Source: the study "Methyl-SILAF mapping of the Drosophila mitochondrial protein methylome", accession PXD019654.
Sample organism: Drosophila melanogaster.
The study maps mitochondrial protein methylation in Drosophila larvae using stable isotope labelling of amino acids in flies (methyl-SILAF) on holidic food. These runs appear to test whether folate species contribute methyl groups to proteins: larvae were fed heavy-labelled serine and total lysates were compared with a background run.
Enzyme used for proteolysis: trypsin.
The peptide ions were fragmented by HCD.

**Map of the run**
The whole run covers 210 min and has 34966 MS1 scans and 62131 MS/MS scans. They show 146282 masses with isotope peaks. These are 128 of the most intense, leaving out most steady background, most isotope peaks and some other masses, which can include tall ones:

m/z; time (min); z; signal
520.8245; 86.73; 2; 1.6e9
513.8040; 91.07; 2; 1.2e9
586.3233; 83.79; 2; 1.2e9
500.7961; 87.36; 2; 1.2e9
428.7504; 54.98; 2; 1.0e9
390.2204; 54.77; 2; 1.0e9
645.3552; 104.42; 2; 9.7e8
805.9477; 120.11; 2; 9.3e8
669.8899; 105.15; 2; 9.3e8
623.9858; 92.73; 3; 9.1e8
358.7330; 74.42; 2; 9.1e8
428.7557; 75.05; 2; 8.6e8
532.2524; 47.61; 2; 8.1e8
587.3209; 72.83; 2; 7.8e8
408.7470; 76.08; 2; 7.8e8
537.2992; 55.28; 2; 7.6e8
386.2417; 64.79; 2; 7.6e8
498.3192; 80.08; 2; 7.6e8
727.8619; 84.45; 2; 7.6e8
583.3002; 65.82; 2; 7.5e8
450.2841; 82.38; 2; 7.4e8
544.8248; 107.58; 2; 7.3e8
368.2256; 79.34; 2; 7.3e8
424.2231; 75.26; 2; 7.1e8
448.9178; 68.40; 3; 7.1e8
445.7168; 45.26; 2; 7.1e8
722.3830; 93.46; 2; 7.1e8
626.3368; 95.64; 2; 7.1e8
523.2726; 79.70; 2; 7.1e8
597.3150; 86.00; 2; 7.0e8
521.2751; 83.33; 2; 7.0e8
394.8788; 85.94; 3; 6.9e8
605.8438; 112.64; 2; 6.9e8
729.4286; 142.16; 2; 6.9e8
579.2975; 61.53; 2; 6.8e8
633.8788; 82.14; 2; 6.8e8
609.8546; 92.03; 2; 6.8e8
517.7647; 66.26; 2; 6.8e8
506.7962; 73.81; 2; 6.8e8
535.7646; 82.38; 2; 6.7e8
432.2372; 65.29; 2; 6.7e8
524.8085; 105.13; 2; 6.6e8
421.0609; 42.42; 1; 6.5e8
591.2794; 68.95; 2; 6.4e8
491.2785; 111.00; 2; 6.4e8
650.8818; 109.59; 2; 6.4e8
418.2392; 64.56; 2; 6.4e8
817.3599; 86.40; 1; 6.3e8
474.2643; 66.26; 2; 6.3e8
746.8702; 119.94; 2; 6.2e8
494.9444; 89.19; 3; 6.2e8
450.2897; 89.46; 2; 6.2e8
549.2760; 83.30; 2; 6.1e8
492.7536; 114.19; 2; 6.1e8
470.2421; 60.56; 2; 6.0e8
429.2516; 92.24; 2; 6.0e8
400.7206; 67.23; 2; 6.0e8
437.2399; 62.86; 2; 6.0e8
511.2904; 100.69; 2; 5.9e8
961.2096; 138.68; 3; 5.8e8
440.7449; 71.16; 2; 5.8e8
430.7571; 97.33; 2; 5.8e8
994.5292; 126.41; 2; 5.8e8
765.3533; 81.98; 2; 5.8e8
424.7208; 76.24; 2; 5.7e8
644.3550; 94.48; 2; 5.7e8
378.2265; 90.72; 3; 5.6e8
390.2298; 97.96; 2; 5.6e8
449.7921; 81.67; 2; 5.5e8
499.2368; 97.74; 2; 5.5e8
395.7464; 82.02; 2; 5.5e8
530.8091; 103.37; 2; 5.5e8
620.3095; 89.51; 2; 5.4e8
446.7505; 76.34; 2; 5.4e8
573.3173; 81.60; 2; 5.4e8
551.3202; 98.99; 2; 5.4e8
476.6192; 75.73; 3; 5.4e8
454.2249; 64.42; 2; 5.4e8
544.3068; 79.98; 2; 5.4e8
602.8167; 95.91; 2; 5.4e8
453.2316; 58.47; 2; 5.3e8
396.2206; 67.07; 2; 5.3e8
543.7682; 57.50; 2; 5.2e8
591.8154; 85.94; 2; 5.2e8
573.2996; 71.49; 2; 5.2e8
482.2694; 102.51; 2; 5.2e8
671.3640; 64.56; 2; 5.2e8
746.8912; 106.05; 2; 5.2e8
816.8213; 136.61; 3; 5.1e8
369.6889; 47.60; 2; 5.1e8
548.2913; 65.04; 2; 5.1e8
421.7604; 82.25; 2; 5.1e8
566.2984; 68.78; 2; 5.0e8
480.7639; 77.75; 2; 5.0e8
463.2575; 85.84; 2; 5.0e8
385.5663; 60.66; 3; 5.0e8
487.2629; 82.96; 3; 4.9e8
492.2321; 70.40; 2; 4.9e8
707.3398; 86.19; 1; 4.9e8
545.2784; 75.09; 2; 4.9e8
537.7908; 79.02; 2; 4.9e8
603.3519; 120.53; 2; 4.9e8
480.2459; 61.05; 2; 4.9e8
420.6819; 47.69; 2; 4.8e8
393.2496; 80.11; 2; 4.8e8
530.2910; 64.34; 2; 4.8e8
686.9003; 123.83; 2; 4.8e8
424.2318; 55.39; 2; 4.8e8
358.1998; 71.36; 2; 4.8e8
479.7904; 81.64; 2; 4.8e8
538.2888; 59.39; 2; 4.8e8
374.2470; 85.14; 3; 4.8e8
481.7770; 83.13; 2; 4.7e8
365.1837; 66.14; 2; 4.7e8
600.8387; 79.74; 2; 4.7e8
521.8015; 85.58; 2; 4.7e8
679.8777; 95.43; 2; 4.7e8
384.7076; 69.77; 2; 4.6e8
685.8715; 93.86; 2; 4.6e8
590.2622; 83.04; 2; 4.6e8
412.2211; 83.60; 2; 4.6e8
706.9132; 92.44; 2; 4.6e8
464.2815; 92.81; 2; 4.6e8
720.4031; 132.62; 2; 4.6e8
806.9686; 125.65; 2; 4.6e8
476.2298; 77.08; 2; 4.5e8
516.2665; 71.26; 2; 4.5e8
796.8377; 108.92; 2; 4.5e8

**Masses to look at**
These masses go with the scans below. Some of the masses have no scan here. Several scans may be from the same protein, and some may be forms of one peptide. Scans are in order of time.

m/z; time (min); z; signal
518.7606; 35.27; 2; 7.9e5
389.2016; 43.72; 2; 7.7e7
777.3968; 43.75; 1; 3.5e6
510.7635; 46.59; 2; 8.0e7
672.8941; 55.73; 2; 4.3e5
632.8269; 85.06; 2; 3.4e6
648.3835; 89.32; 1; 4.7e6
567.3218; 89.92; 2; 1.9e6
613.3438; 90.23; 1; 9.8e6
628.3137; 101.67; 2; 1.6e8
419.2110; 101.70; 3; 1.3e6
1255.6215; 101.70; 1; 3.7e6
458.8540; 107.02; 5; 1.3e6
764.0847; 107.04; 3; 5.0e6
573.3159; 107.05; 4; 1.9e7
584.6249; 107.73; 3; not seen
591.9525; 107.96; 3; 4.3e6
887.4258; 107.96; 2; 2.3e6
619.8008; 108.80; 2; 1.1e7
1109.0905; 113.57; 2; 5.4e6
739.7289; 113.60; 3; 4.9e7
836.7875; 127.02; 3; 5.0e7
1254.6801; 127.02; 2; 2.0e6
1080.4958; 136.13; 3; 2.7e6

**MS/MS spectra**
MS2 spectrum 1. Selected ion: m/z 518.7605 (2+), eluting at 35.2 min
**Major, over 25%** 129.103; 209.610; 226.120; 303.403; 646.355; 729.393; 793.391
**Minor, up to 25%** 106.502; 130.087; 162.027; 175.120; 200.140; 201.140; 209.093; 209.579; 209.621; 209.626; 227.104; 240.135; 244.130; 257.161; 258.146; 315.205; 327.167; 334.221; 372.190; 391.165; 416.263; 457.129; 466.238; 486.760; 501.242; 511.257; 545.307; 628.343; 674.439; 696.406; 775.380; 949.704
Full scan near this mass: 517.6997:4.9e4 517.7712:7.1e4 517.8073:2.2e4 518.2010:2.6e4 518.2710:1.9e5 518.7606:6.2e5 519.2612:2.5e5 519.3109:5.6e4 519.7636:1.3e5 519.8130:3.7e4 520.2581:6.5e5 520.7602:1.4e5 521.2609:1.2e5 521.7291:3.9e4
Interpretation: DKM(+15.99)TEAAVR
Estimated probability: 0.99
Also possible: none close
Source protein: Pyruvate carboxylase (Pcb, Q0E9E2)
Fragment ions:
mz,ion
175.120,y1 +R
416.263,y4 +AAV
545.307,y5 +E
646.355,y6 +T
793.391,y7 +M(+15.99)
244.130,b2 +DK
391.165,b3 +M(+15.99)
257.161,y2-NH3
628.343,y6-H2O
729.393,y7-CH4SO
775.380,y7-H2O
226.120,b2-H2O
227.104,b2-NH3
327.167,b3-CH4SO
486.760,parent-CH4SO++

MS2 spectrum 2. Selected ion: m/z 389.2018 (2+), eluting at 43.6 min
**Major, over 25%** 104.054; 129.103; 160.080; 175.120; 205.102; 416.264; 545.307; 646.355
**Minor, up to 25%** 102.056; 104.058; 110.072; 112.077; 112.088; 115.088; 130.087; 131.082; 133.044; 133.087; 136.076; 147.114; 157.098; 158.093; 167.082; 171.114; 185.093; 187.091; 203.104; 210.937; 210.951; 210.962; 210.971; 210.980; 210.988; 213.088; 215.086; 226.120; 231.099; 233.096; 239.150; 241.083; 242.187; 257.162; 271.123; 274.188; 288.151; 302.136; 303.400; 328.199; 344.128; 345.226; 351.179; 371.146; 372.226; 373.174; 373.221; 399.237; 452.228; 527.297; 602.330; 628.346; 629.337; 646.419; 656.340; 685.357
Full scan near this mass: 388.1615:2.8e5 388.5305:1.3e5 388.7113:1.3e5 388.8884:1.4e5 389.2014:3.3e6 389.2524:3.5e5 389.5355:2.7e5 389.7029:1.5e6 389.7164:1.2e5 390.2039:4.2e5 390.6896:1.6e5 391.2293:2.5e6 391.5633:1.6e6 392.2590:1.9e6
Against scan 1, the neutral mass is about 259.12 Da lighter. Recurring here: scan 1's y1, y4, y5 and y6.
Interpretation: MTEAAVR
Estimated probability: 0.99
Also possible: none close
Source protein: Pyruvate carboxylase (Pcb, Q0E9E2)
Fragment ions:
mz,ion
175.120,y1 +R
274.188,y2 +V
345.226,y3 +A
416.264,y4 +A
545.307,y5 +E
646.355,y6 +T
233.096,b2 +MT
158.093,y1-NH3
257.162,y2-NH3
328.199,y3-NH3
399.237,y4-NH3
527.297,y5-H2O
628.346,y6-H2O
215.086,b2-H2O
344.128,b3-H2O
205.102,a2
171.114,int(AV)
203.104,int(TE-CO)
213.088,int(TE-H2O)
231.099,int(TE)
302.136,int(TEA)
373.174,int(TEAA)
102.056,imm. E
104.054,imm. M
112.088,imm. R-NH3

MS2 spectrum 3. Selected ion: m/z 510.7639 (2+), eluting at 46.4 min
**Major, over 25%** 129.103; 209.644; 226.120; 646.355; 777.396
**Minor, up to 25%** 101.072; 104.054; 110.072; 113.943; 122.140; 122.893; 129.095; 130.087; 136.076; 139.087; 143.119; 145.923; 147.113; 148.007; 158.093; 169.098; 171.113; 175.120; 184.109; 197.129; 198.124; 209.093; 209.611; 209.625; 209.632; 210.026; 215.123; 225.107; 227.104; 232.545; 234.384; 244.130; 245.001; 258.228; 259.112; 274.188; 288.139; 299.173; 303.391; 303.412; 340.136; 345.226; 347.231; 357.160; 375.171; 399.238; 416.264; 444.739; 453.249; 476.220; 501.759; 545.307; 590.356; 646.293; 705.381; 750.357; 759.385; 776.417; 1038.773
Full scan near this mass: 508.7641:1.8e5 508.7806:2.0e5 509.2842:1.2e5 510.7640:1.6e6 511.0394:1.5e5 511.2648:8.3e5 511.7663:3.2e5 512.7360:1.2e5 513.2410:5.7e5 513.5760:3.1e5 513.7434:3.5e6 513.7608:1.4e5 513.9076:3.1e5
Compared with scan 1, the neutral mass is about 15.99 Da lighter. Recurring here: that scan's b2, y1, y4, y5 and y6. Shifted by that mass: that scan's b3 to 375.171, y7 to 777.396.
Interpretation: DKMTEAAVR
Estimated probability: 0.99
Also possible: none close
Source protein: Pyruvate carboxylase (Pcb, Q0E9E2)
Fragment ions:
mz,ion
175.120,y1 +R
274.188,y2 +V
345.226,y3 +A
416.264,y4 +A
545.307,y5 +E
646.355,y6 +T
777.396,y7 +M
453.249,y8++ +K
244.130,b2 +DK
375.171,b3 +M
476.220,b4 +T
158.093,y1-NH3
399.238,y4-NH3
759.385,y7-H2O
444.739,y8-NH3++
226.120,b2-H2O
227.104,b2-NH3
357.160,b3-H2O
501.759,parent-H2O++
143.119,int(AV-CO)
171.113,int(AV)
104.054,imm. M

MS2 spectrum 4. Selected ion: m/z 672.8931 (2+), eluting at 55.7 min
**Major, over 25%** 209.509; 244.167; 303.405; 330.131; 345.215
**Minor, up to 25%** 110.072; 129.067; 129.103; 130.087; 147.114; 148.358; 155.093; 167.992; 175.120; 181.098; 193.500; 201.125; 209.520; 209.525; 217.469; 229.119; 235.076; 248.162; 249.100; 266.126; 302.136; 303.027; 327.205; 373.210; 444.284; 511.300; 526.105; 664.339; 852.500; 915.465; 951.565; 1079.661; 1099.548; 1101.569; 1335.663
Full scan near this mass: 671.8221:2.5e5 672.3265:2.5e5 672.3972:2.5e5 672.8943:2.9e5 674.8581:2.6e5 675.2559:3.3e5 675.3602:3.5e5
Interpretation: HQKVVEIAPAPR
Estimated probability: 0.90
Also possible: none close
Source protein: Pyruvate carboxylase (Pcb, Q0E9E2)
Fragment ions:
mz,ion
175.120,y1 +R
511.300,y5
852.500,y8 +VEI
951.565,y9 +V
1079.661,y10 +K
266.126,b2 +HQ
249.100,b2-NH3
110.072,imm. H

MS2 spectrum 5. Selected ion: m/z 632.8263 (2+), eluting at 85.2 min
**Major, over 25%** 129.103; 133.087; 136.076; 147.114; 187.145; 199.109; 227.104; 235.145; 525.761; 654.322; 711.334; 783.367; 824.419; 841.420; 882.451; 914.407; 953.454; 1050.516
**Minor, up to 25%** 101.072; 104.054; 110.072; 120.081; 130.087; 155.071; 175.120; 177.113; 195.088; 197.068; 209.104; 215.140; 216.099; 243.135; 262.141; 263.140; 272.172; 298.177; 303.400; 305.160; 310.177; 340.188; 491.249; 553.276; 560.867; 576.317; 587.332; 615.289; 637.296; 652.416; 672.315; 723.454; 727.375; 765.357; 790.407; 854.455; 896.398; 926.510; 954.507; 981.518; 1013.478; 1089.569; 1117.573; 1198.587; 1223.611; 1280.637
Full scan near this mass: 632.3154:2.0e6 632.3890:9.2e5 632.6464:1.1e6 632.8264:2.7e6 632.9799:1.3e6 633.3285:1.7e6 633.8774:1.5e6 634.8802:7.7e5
Interpretation: TLPELGYTQDK
Estimated probability: 0.99
Also possible: none close
Source protein: Pyruvate carboxylase (Pcb, Q0E9E2)
Fragment ions:
mz,ion
147.114,y1 +K
262.141,y2 +D
491.249,y4 +TQ
711.334,y6 +GY
824.419,y7 +L
953.454,y8 +E
1050.516,y9 +P
525.761,y9++
215.140,b2 +TL
129.103,y1-H2O
130.087,y1-NH3
187.145,a2
199.109,int(PE-CO)
227.104,int(PE)
243.135,int(EL)
340.188,int(LPE)
101.072,imm. Q
136.076,imm. Y

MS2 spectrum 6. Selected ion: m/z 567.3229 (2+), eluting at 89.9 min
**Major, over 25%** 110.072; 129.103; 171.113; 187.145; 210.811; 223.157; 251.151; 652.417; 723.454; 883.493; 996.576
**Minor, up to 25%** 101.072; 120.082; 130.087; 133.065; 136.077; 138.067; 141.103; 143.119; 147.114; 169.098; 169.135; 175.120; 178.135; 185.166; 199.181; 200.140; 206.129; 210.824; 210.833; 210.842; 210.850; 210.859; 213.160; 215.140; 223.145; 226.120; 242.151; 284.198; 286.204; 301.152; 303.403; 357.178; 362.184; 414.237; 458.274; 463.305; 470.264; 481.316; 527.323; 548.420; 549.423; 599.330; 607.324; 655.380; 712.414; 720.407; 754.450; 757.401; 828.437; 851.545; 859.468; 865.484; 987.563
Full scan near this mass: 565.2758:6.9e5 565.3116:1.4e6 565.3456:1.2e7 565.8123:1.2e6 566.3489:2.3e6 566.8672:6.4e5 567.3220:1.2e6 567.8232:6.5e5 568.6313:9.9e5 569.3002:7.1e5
Interpretation: HIEVQLLGD(-18.01)K
Estimated probability: 0.90
Also possible: none close
Source protein: Pyruvate carboxylase (Pcb, Q0E9E2)
Fragment ions:
mz,ion
147.114,y1 +K
301.152,y3 +GD(-18.01)
414.237,y4 +L
527.323,y5 +L
655.380,y6 +Q
754.450,y7 +V
883.493,y8 +E
996.576,y9 +I
251.151,b2 +HI
607.324,b5 +EVQ
720.407,b6 +L
129.103,y1-H2O
130.087,y1-NH3
226.120,y2-H2O
865.484,y8-H2O
362.184,b3-H2O
223.157,a2
284.198,int(LLG)
357.178,int(EVQ)
470.264,int(IEVQ)
101.072,imm. Q
110.072,imm. H

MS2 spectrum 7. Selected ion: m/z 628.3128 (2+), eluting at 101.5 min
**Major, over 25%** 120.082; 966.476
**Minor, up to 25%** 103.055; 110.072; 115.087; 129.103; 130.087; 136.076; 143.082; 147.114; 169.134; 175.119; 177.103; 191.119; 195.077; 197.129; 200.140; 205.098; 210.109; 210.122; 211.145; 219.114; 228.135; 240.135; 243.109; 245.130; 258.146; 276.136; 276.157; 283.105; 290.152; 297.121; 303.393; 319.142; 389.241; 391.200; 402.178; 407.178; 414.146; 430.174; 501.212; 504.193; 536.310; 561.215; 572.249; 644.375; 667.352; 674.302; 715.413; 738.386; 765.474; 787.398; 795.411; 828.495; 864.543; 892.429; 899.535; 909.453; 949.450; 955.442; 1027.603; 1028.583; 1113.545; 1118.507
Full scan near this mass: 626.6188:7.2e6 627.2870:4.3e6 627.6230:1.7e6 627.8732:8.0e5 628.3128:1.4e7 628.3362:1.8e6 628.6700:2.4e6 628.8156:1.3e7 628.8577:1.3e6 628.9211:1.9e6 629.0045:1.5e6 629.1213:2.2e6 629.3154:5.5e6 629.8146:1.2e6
Interpretation: AAFGNGAMFIEK
Estimated probability: 0.99
Also possible: none close
Source protein: Pyruvate carboxylase (Pcb, Q0E9E2)
Fragment ions:
mz,ion
147.114,y1 +K
276.157,y2 +E
389.241,y3 +I
536.310,y4 +F
667.352,y5 +M
738.386,y6 +A
795.411,y7 +G
909.453,y8 +N
966.476,y9 +G
1113.545,y10 +F
143.082,b2 +AA
290.152,b3 +F
129.103,y1-H2O
130.087,y1-NH3
258.146,y2-H2O
892.429,y8-NH3
949.450,y9-NH3
501.212,b6-NH3
572.249,b7-NH3
115.087,a2
177.103,int(FG-CO)
191.119,int(AF-CO)
205.098,int(FG)
219.114,int(AF)
243.109,int(NGA)
276.136,int(AFG)
319.142,int(FGN)
407.178,int(GAMF)
120.082,imm. F

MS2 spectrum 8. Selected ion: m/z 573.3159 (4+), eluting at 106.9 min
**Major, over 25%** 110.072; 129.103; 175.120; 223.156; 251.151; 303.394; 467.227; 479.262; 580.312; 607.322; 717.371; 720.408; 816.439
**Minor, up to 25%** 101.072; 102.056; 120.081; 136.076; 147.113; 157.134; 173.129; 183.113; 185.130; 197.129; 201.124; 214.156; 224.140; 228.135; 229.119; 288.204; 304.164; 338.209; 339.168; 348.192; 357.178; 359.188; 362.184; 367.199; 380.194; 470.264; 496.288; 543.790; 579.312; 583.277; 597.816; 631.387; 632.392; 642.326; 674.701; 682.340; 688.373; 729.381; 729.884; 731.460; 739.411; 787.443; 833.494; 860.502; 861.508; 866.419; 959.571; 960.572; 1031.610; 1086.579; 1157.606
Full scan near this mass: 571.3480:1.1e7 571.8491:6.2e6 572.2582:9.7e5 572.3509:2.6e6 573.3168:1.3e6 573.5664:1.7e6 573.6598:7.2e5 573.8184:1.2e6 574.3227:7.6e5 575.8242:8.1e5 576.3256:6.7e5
Compared with scan 6, the neutral mass is about 1156.60 Da heavier. Recurring here: that scan's b2, b5 and b6.
Interpretation: HIEVQLLGDKAGNVVHLYER
Estimated probability: 0.99
Also possible: none close
Source protein: Pyruvate carboxylase (Pcb, Q0E9E2)
Fragment ions:
mz,ion
175.120,y1 +R
304.164,y2 +E
467.227,y3 +Y
580.312,y4 +L
717.371,y5 +H
359.188,y5++
816.439,y6 +V
1086.579,y9 +GNV
543.790,y9++
1157.606,y10 +A
579.312,y10++
729.381,y13++ +GDK
251.151,b2 +HI
380.194,b3 +E
479.262,b4 +V
607.322,b5 +Q
720.408,b6 +L
833.494,b7 +L
688.373,b13++
787.443,b15++ +VV
362.184,b3-H2O
223.156,a2
201.124,int(EV-CO)
228.135,int(VQ)
229.119,int(EV)
339.168,int(EVQ-H2O)
357.178,int(EVQ)
470.264,int(IEVQ)
101.072,imm. Q
102.056,imm. E
110.072,imm. H
136.076,imm. Y
729.884,y13++ M+1

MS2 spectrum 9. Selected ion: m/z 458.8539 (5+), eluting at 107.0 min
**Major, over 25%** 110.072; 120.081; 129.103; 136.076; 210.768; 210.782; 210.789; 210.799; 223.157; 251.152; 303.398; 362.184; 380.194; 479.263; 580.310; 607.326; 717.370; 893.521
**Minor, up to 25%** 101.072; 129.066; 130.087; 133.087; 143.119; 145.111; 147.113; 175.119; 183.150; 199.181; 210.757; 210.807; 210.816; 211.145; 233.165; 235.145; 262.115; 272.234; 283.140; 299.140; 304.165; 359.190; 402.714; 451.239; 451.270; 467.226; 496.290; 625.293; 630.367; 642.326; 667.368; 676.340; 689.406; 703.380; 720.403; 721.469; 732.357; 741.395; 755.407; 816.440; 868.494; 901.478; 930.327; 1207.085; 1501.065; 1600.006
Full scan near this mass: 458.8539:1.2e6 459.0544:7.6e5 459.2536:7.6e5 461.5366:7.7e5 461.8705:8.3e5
The same neutral mass as scan 8, in a different charge state and at about the same time. Shared peaks include scan 8's b6, y1, y2, y3, y4, y5, y5++ and y6.
Interpretation: HIEVQLLGDKAGNVVHLYER
Estimated probability: 0.99
Also possible: none close
Source protein: Pyruvate carboxylase (Pcb, Q0E9E2)
Fragment ions:
mz,ion
175.119,y1 +R
304.165,y2 +E
467.226,y3 +Y
580.310,y4 +L
717.370,y5 +H
359.190,y5++
816.440,y6 +V
251.152,b2 +HI
380.194,b3 +E
479.263,b4 +V
607.326,b5 +Q
720.403,b6 +L
362.184,b3-H2O
703.380,b6-NH3
223.157,a2
451.270,a4
101.072,imm. Q
110.072,imm. H
136.076,imm. Y

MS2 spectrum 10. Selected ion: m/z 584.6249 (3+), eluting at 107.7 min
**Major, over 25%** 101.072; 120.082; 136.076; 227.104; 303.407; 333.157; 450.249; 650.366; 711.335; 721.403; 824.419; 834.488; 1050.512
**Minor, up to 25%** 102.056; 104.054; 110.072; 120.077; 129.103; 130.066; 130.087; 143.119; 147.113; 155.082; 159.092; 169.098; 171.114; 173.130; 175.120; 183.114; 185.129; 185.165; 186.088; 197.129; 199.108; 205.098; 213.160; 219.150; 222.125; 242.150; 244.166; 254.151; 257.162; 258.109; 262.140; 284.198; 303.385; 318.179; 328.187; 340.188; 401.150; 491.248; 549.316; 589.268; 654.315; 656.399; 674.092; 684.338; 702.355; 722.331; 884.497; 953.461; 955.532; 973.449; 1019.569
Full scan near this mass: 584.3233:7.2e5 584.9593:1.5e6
Relative to scan 5, the neutral mass is about 487.21 Da heavier. The peaks in common include scan 5's y1, y2, y4, y6, y7, y8 and y9. Shifted by that mass: that scan's b2 to 702.355 (b7 here).
Interpretation: VAEGMTLPELGYTQDK
Estimated probability: 0.99
Also possible: none close
Source protein: Pyruvate carboxylase (Pcb, Q0E9E2)
Fragment ions:
mz,ion
147.113,y1 +K
262.140,y2 +D
491.248,y4 +TQ
654.315,y5 +Y
711.335,y6 +G
824.419,y7 +L
953.461,y8 +E
1050.512,y9 +P
171.114,b2 +VA
589.268,b6
702.355,b7 +L
129.103,y1-H2O
130.087,y1-NH3
684.338,b7-H2O
143.119,a2
258.109,int(AEG)
340.188,int(LPE)
101.072,imm. Q
102.056,imm. E
104.054,imm. M
136.076,imm. Y

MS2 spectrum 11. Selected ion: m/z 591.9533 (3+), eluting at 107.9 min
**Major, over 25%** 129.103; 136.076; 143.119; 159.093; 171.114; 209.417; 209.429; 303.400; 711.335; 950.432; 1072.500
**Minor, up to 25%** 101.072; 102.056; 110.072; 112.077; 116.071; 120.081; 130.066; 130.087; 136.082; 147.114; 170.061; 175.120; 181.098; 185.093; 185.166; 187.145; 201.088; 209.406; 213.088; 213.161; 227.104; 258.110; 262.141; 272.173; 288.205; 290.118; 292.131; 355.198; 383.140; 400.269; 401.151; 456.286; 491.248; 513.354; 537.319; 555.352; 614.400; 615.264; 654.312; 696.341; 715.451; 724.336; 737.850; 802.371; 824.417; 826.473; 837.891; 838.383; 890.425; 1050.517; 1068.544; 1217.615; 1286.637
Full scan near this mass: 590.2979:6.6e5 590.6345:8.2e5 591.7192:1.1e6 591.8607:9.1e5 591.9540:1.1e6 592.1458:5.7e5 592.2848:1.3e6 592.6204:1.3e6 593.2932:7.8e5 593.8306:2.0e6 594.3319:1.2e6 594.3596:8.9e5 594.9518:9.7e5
Compared with scan 10, the neutral mass is about 21.99 Da heavier. Shared peaks include scan 10's b2, y1, y2, y4, y5, y6 and y7. Moved by the same mass: scan 10's y9 to 1072.500.
Interpretation: VAEGMTLPELGYTQDK with a sodium ion in place of a proton (+21.982 Da); the site is not settled
Estimated probability: 0.90
Also possible: none close
Source protein: Pyruvate carboxylase (Pcb, Q0E9E2)
Fragment ions:
mz,ion
147.114,y1 +K
262.141,y2 +D
491.248,y4 +TQ
654.312,y5 +Y
711.335,y6 +G
824.417,y7 +L
1072.500,y9 +PE(+21.98)
1286.637,y11 +TL
737.850,y13++ +GM
802.371,y14++ +E
837.891,y15++ +A
171.114,b2 +VA
950.432,b9
129.103,y1-H2O
130.087,y1-NH3
143.119,a2
258.110,int(AEG)
290.118,int(GMT)
101.072,imm. Q
102.056,imm. E
136.076,imm. Y

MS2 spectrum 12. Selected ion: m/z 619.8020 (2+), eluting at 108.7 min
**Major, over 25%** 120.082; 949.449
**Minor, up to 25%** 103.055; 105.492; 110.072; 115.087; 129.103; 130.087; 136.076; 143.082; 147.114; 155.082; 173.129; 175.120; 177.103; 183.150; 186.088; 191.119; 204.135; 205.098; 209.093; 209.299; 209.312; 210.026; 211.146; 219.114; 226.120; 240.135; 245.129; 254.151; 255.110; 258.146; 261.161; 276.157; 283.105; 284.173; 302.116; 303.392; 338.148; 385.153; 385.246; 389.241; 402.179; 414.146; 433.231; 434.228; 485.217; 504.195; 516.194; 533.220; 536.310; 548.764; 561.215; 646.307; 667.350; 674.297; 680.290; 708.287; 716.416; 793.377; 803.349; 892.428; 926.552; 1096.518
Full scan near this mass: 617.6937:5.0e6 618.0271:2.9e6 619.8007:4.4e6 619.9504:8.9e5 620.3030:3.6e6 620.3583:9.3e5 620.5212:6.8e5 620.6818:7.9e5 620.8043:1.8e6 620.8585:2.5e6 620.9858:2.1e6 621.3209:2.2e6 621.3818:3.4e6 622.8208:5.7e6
Compared with scan 7, the neutral mass is about 17.02 Da lighter. Recurring here: scan 7's b2, y1, y2, y3, y4 and y5. Shifted by that mass: scan 7's y8 to 892.428, y9 to 949.449, y10 to 1096.518.
Interpretation: AAFGN(-17.03)GAMFIEK
Estimated probability: 0.70
Also possible: none close
Source protein: Pyruvate carboxylase (Pcb, Q0E9E2), if the peptide is right
Fragment ions:
mz,ion
147.114,y1 +K
276.157,y2 +E
389.241,y3 +I
536.310,y4 +F
667.350,y5 +M
892.428,y8 +N(-17.03)GA
949.449,y9 +G
1096.518,y10 +F
548.764,y10++
143.082,b2 +AA
129.103,y1-H2O
130.087,y1-NH3
258.146,y2-H2O
115.087,a2
177.103,int(FG-CO)
191.119,int(AF-CO)
205.098,int(FG)
219.114,int(AF)
261.161,int(FI)
283.105,int(GN(-17.03)GA)
302.116,int(FGN(-17.03))
120.082,imm. F

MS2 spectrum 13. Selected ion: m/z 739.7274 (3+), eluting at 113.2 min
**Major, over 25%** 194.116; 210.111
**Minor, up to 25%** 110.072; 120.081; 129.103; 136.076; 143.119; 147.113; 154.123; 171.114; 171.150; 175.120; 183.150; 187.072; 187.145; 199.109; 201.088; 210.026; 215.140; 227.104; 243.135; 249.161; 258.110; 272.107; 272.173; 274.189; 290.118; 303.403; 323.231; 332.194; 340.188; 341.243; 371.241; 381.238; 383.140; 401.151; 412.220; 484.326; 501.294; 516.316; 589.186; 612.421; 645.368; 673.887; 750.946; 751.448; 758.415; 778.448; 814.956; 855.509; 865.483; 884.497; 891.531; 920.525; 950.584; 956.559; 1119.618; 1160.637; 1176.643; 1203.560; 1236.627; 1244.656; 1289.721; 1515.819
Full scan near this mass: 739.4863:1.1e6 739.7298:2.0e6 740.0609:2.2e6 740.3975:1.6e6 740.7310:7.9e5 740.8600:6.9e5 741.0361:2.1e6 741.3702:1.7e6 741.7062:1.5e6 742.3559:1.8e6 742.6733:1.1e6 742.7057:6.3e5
Relative to scan 10, this peptide measures about 465.31 Da heavier. The peaks in common include scan 10's b2. Moved by the same mass: scan 10's y1 to 612.421 (y5 here), y4 to 956.559 (y8 here), y5 to 1119.618 (y9 here), y6 to 1176.643 (y10 here), y7 to 1289.721 (y11 here).
Interpretation: VAEGMTLPELGYTQDKIVPR
Estimated probability: 0.99
Also possible: none close
Source protein: Pyruvate carboxylase (Pcb, Q0E9E2)
Fragment ions:
mz,ion
175.120,y1 +R
272.173,y2 +P
371.241,y3 +V
484.326,y4 +I
612.421,y5 +K
855.509,y7 +QD
956.559,y8 +T
1119.618,y9 +Y
1176.643,y10 +G
1289.721,y11 +L
645.368,y11++
1515.819,y13 +PE
758.415,y13++
814.956,y14++ +L
865.483,y15++ +T
171.114,b2 +VA
143.119,a2
258.110,int(AEG)
272.107,int(GMT-H2O)
290.118,int(GMT)
340.188,int(LPE)
136.076,imm. Y

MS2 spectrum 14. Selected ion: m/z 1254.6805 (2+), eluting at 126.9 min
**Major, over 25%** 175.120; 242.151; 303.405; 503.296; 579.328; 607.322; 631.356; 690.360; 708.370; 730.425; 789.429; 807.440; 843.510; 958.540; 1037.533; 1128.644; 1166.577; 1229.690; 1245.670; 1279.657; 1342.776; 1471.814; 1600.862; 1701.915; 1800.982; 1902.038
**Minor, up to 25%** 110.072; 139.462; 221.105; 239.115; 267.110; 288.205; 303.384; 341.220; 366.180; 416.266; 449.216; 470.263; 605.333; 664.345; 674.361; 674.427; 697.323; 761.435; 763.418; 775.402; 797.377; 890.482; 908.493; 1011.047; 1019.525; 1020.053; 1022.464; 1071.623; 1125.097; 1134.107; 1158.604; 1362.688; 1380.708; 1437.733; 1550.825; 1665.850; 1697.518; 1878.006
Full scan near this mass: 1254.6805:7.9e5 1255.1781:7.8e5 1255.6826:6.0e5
Interpretation: LQVEHTVTEEITGIDLVQSQIR
Estimated probability: 0.99
Also possible: none close
Source protein: Pyruvate carboxylase (Pcb, Q0E9E2)
Fragment ions:
mz,ion
175.120,y1 +R
288.205,y2 +I
416.266,y3 +Q
503.296,y4 +S
631.356,y5 +Q
730.425,y6 +V
843.510,y7 +L
958.540,y8 +D
1071.623,y9 +I
1128.644,y10 +G
1229.690,y11 +T
1342.776,y12 +I
1471.814,y13 +E
1600.862,y14 +E
1701.915,y15 +T
1800.982,y16 +V
1902.038,y17 +T
1020.053,y18++ +H
1134.107,y20++ +VE
242.151,b2 +LQ
341.220,b3 +V
470.263,b4 +E
607.322,b5 +H
708.370,b6 +T
807.440,b7 +V
908.493,b8 +T
1037.533,b9 +E
1166.577,b10 +E
1279.657,b11 +I
1380.708,b12 +T
1437.733,b13 +G
1550.825,b14 +I
1665.850,b15 +D
1878.006,b17 +LV
1011.047,y18-H2O++
1125.097,y20-H2O++
690.360,b6-H2O
789.429,b7-H2O
890.482,b8-H2O
1019.525,b9-H2O
1362.688,b12-H2O
1158.604,b21-H2O++
579.328,a5
1245.670,parent-H2O++
221.105,int(HT-H2O)
239.115,int(HT)
267.110,int(EH)
366.180,int(VEH)
110.072,imm. H

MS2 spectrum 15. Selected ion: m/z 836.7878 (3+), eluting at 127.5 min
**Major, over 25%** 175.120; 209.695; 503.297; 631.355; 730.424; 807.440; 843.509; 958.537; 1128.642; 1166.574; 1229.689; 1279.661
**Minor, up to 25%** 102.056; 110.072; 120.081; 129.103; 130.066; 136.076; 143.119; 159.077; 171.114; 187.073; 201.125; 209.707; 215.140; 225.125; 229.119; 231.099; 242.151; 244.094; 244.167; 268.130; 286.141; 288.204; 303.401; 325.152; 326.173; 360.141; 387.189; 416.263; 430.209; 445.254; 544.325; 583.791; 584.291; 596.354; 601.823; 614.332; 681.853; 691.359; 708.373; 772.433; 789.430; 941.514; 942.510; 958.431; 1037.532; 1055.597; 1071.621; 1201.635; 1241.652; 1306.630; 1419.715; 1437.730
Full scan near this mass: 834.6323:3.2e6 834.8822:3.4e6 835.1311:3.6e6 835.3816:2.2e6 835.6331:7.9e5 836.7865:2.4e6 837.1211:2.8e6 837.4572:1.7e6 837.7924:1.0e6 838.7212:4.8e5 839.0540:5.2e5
The same neutral mass as scan 14, in a different charge state. Recurring here: that scan's y4, y5, y6, y7, y8, y9, y10 and y11.
Interpretation: LQVEHTVTEEITGIDLVQSQIR
Estimated probability: 0.99
Also possible: none close
Source protein: Pyruvate carboxylase (Pcb, Q0E9E2)
Fragment ions:
mz,ion
175.120,y1 +R
288.204,y2 +I
416.263,y3 +Q
503.297,y4 +S
631.355,y5 +Q
730.424,y6 +V
843.509,y7 +L
958.537,y8 +D
1071.621,y9 +I
1128.642,y10 +G
1229.689,y11 +T
242.151,b2 +LQ
708.373,b6
807.440,b7 +V
1037.532,b9 +TE
1166.574,b10 +E
583.791,b10++
1279.661,b11 +I
1437.730,b13 +TG
614.332,y5-NH3
941.514,y8-NH3
942.510,y17-H2O++
225.125,b2-NH3
789.430,b7-H2O
681.853,b12-H2O++
1419.715,b13-H2O
143.119,int(GI-CO)
159.077,int(TG)
171.114,int(GI)
201.125,int(TV)
215.140,int(IT)
229.119,int(VE)
231.099,int(TE)
286.141,int(GID)
360.141,int(TEE)
387.189,int(TGID)
102.056,imm. E
110.072,imm. H
584.291,b10++ M+1

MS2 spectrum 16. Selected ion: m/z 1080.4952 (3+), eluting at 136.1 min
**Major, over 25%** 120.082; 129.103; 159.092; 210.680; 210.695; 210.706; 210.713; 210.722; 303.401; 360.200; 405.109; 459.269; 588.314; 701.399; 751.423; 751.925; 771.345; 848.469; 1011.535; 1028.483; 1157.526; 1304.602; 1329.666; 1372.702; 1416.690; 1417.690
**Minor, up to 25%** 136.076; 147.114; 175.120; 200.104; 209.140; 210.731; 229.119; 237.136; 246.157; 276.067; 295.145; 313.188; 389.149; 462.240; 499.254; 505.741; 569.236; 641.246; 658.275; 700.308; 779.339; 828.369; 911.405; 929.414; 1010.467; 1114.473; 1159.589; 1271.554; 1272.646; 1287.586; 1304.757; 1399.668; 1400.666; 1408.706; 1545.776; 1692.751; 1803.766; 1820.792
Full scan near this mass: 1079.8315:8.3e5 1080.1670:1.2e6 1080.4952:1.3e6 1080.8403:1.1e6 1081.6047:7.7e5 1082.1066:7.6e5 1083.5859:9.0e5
Interpretation: HVGYENAGTVEFLC(+57.02)DESGNFYFIEVNAR via the M+2 peak
Estimated probability: 0.99
Also possible: none close
Source protein: Pyruvate carboxylase (Pcb, Q0E9E2)
Fragment ions:
mz,ion
175.120,y1 +R
246.157,y2 +A
360.200,y3 +N
459.269,y4 +V
588.314,y5 +E
701.399,y6 +I
848.469,y7 +F
1011.535,y8 +Y
1272.646,y10 +NF
1329.666,y11 +G
1416.690,y12 +S
1820.792,y15 +C(+57.02)DE
237.136,b2 +HV
700.308,b6
771.345,b7 +A
828.369,b8 +G
929.414,b9 +T
1028.483,b10 +V
1157.526,b11 +E
1304.602,b12 +F
1417.690,b13 +L
1692.751,b15 +C(+57.02)D
911.405,b16++ +E
1010.467,b10-H2O
505.741,b10-H2O++
1287.586,b12-NH3
1399.668,b13-H2O
1400.666,b13-NH3
1803.766,b16-H2O
209.140,a2
229.119,int(VE)
276.067,int(C(+57.02)D)
389.149,int(LC(+57.02)D)
405.109,int(C(+57.02)DE)
120.082,imm. F
136.076,imm. Y

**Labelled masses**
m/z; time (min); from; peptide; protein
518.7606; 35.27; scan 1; DKM(+15.99)TEAAVR; Pcb
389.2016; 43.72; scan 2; MTEAAVR; Pcb
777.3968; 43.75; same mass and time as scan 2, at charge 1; MTEAAVR; Pcb
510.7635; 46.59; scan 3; DKMTEAAVR; Pcb
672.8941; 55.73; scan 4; HQKVVEIAPAPR; Pcb
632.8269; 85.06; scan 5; TLPELGYTQDK; Pcb
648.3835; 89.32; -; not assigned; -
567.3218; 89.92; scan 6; HIEVQLLGD(-18.01)K; Pcb
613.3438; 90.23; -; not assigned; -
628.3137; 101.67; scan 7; AAFGNGAMFIEK; Pcb
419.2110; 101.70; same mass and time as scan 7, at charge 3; AAFGNGAMFIEK; Pcb
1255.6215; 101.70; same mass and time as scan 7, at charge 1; AAFGNGAMFIEK; Pcb
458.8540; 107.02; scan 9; HIEVQLLGDKAGNVVHLYER; Pcb
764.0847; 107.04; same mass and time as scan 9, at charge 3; HIEVQLLGDKAGNVVHLYER; Pcb
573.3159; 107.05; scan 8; HIEVQLLGDKAGNVVHLYER; Pcb
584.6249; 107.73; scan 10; VAEGMTLPELGYTQDK; Pcb
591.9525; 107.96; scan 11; VAEGMTLPELGYTQDK plus a sodium ion in place of a proton (+21.982 Da), site not determined; Pcb
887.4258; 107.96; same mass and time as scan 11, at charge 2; VAEGMTLPELGYTQDK with a sodium ion in place of a proton (+21.982 Da) (unlocalised); Pcb
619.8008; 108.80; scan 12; AAFGN(-17.03)GAMFIEK (uncertain); Pcb, if the peptide is right
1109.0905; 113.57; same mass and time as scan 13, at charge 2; VAEGMTLPELGYTQDKIVPR; Pcb
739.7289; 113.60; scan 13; VAEGMTLPELGYTQDKIVPR; Pcb
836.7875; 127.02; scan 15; LQVEHTVTEEITGIDLVQSQIR; Pcb
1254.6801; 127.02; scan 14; LQVEHTVTEEITGIDLVQSQIR; Pcb
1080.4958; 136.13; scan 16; HVGYENAGTVEFLC(+57.02)DESGNFYFIEVNAR via the M+2 peak; Pcb

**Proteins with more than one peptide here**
- Scans 1, 2, 3, 4, 5, 6, 7, 8, 9, 10, 11, 13, 14, 15 and 16: 11 peptides of Pyruvate carboxylase (Pcb, Q0E9E2). These scans cover residues 228-239, 246-265, 273-284, 291-299 and 303-372 of its 1197 residues. Scan 12 may belong here too.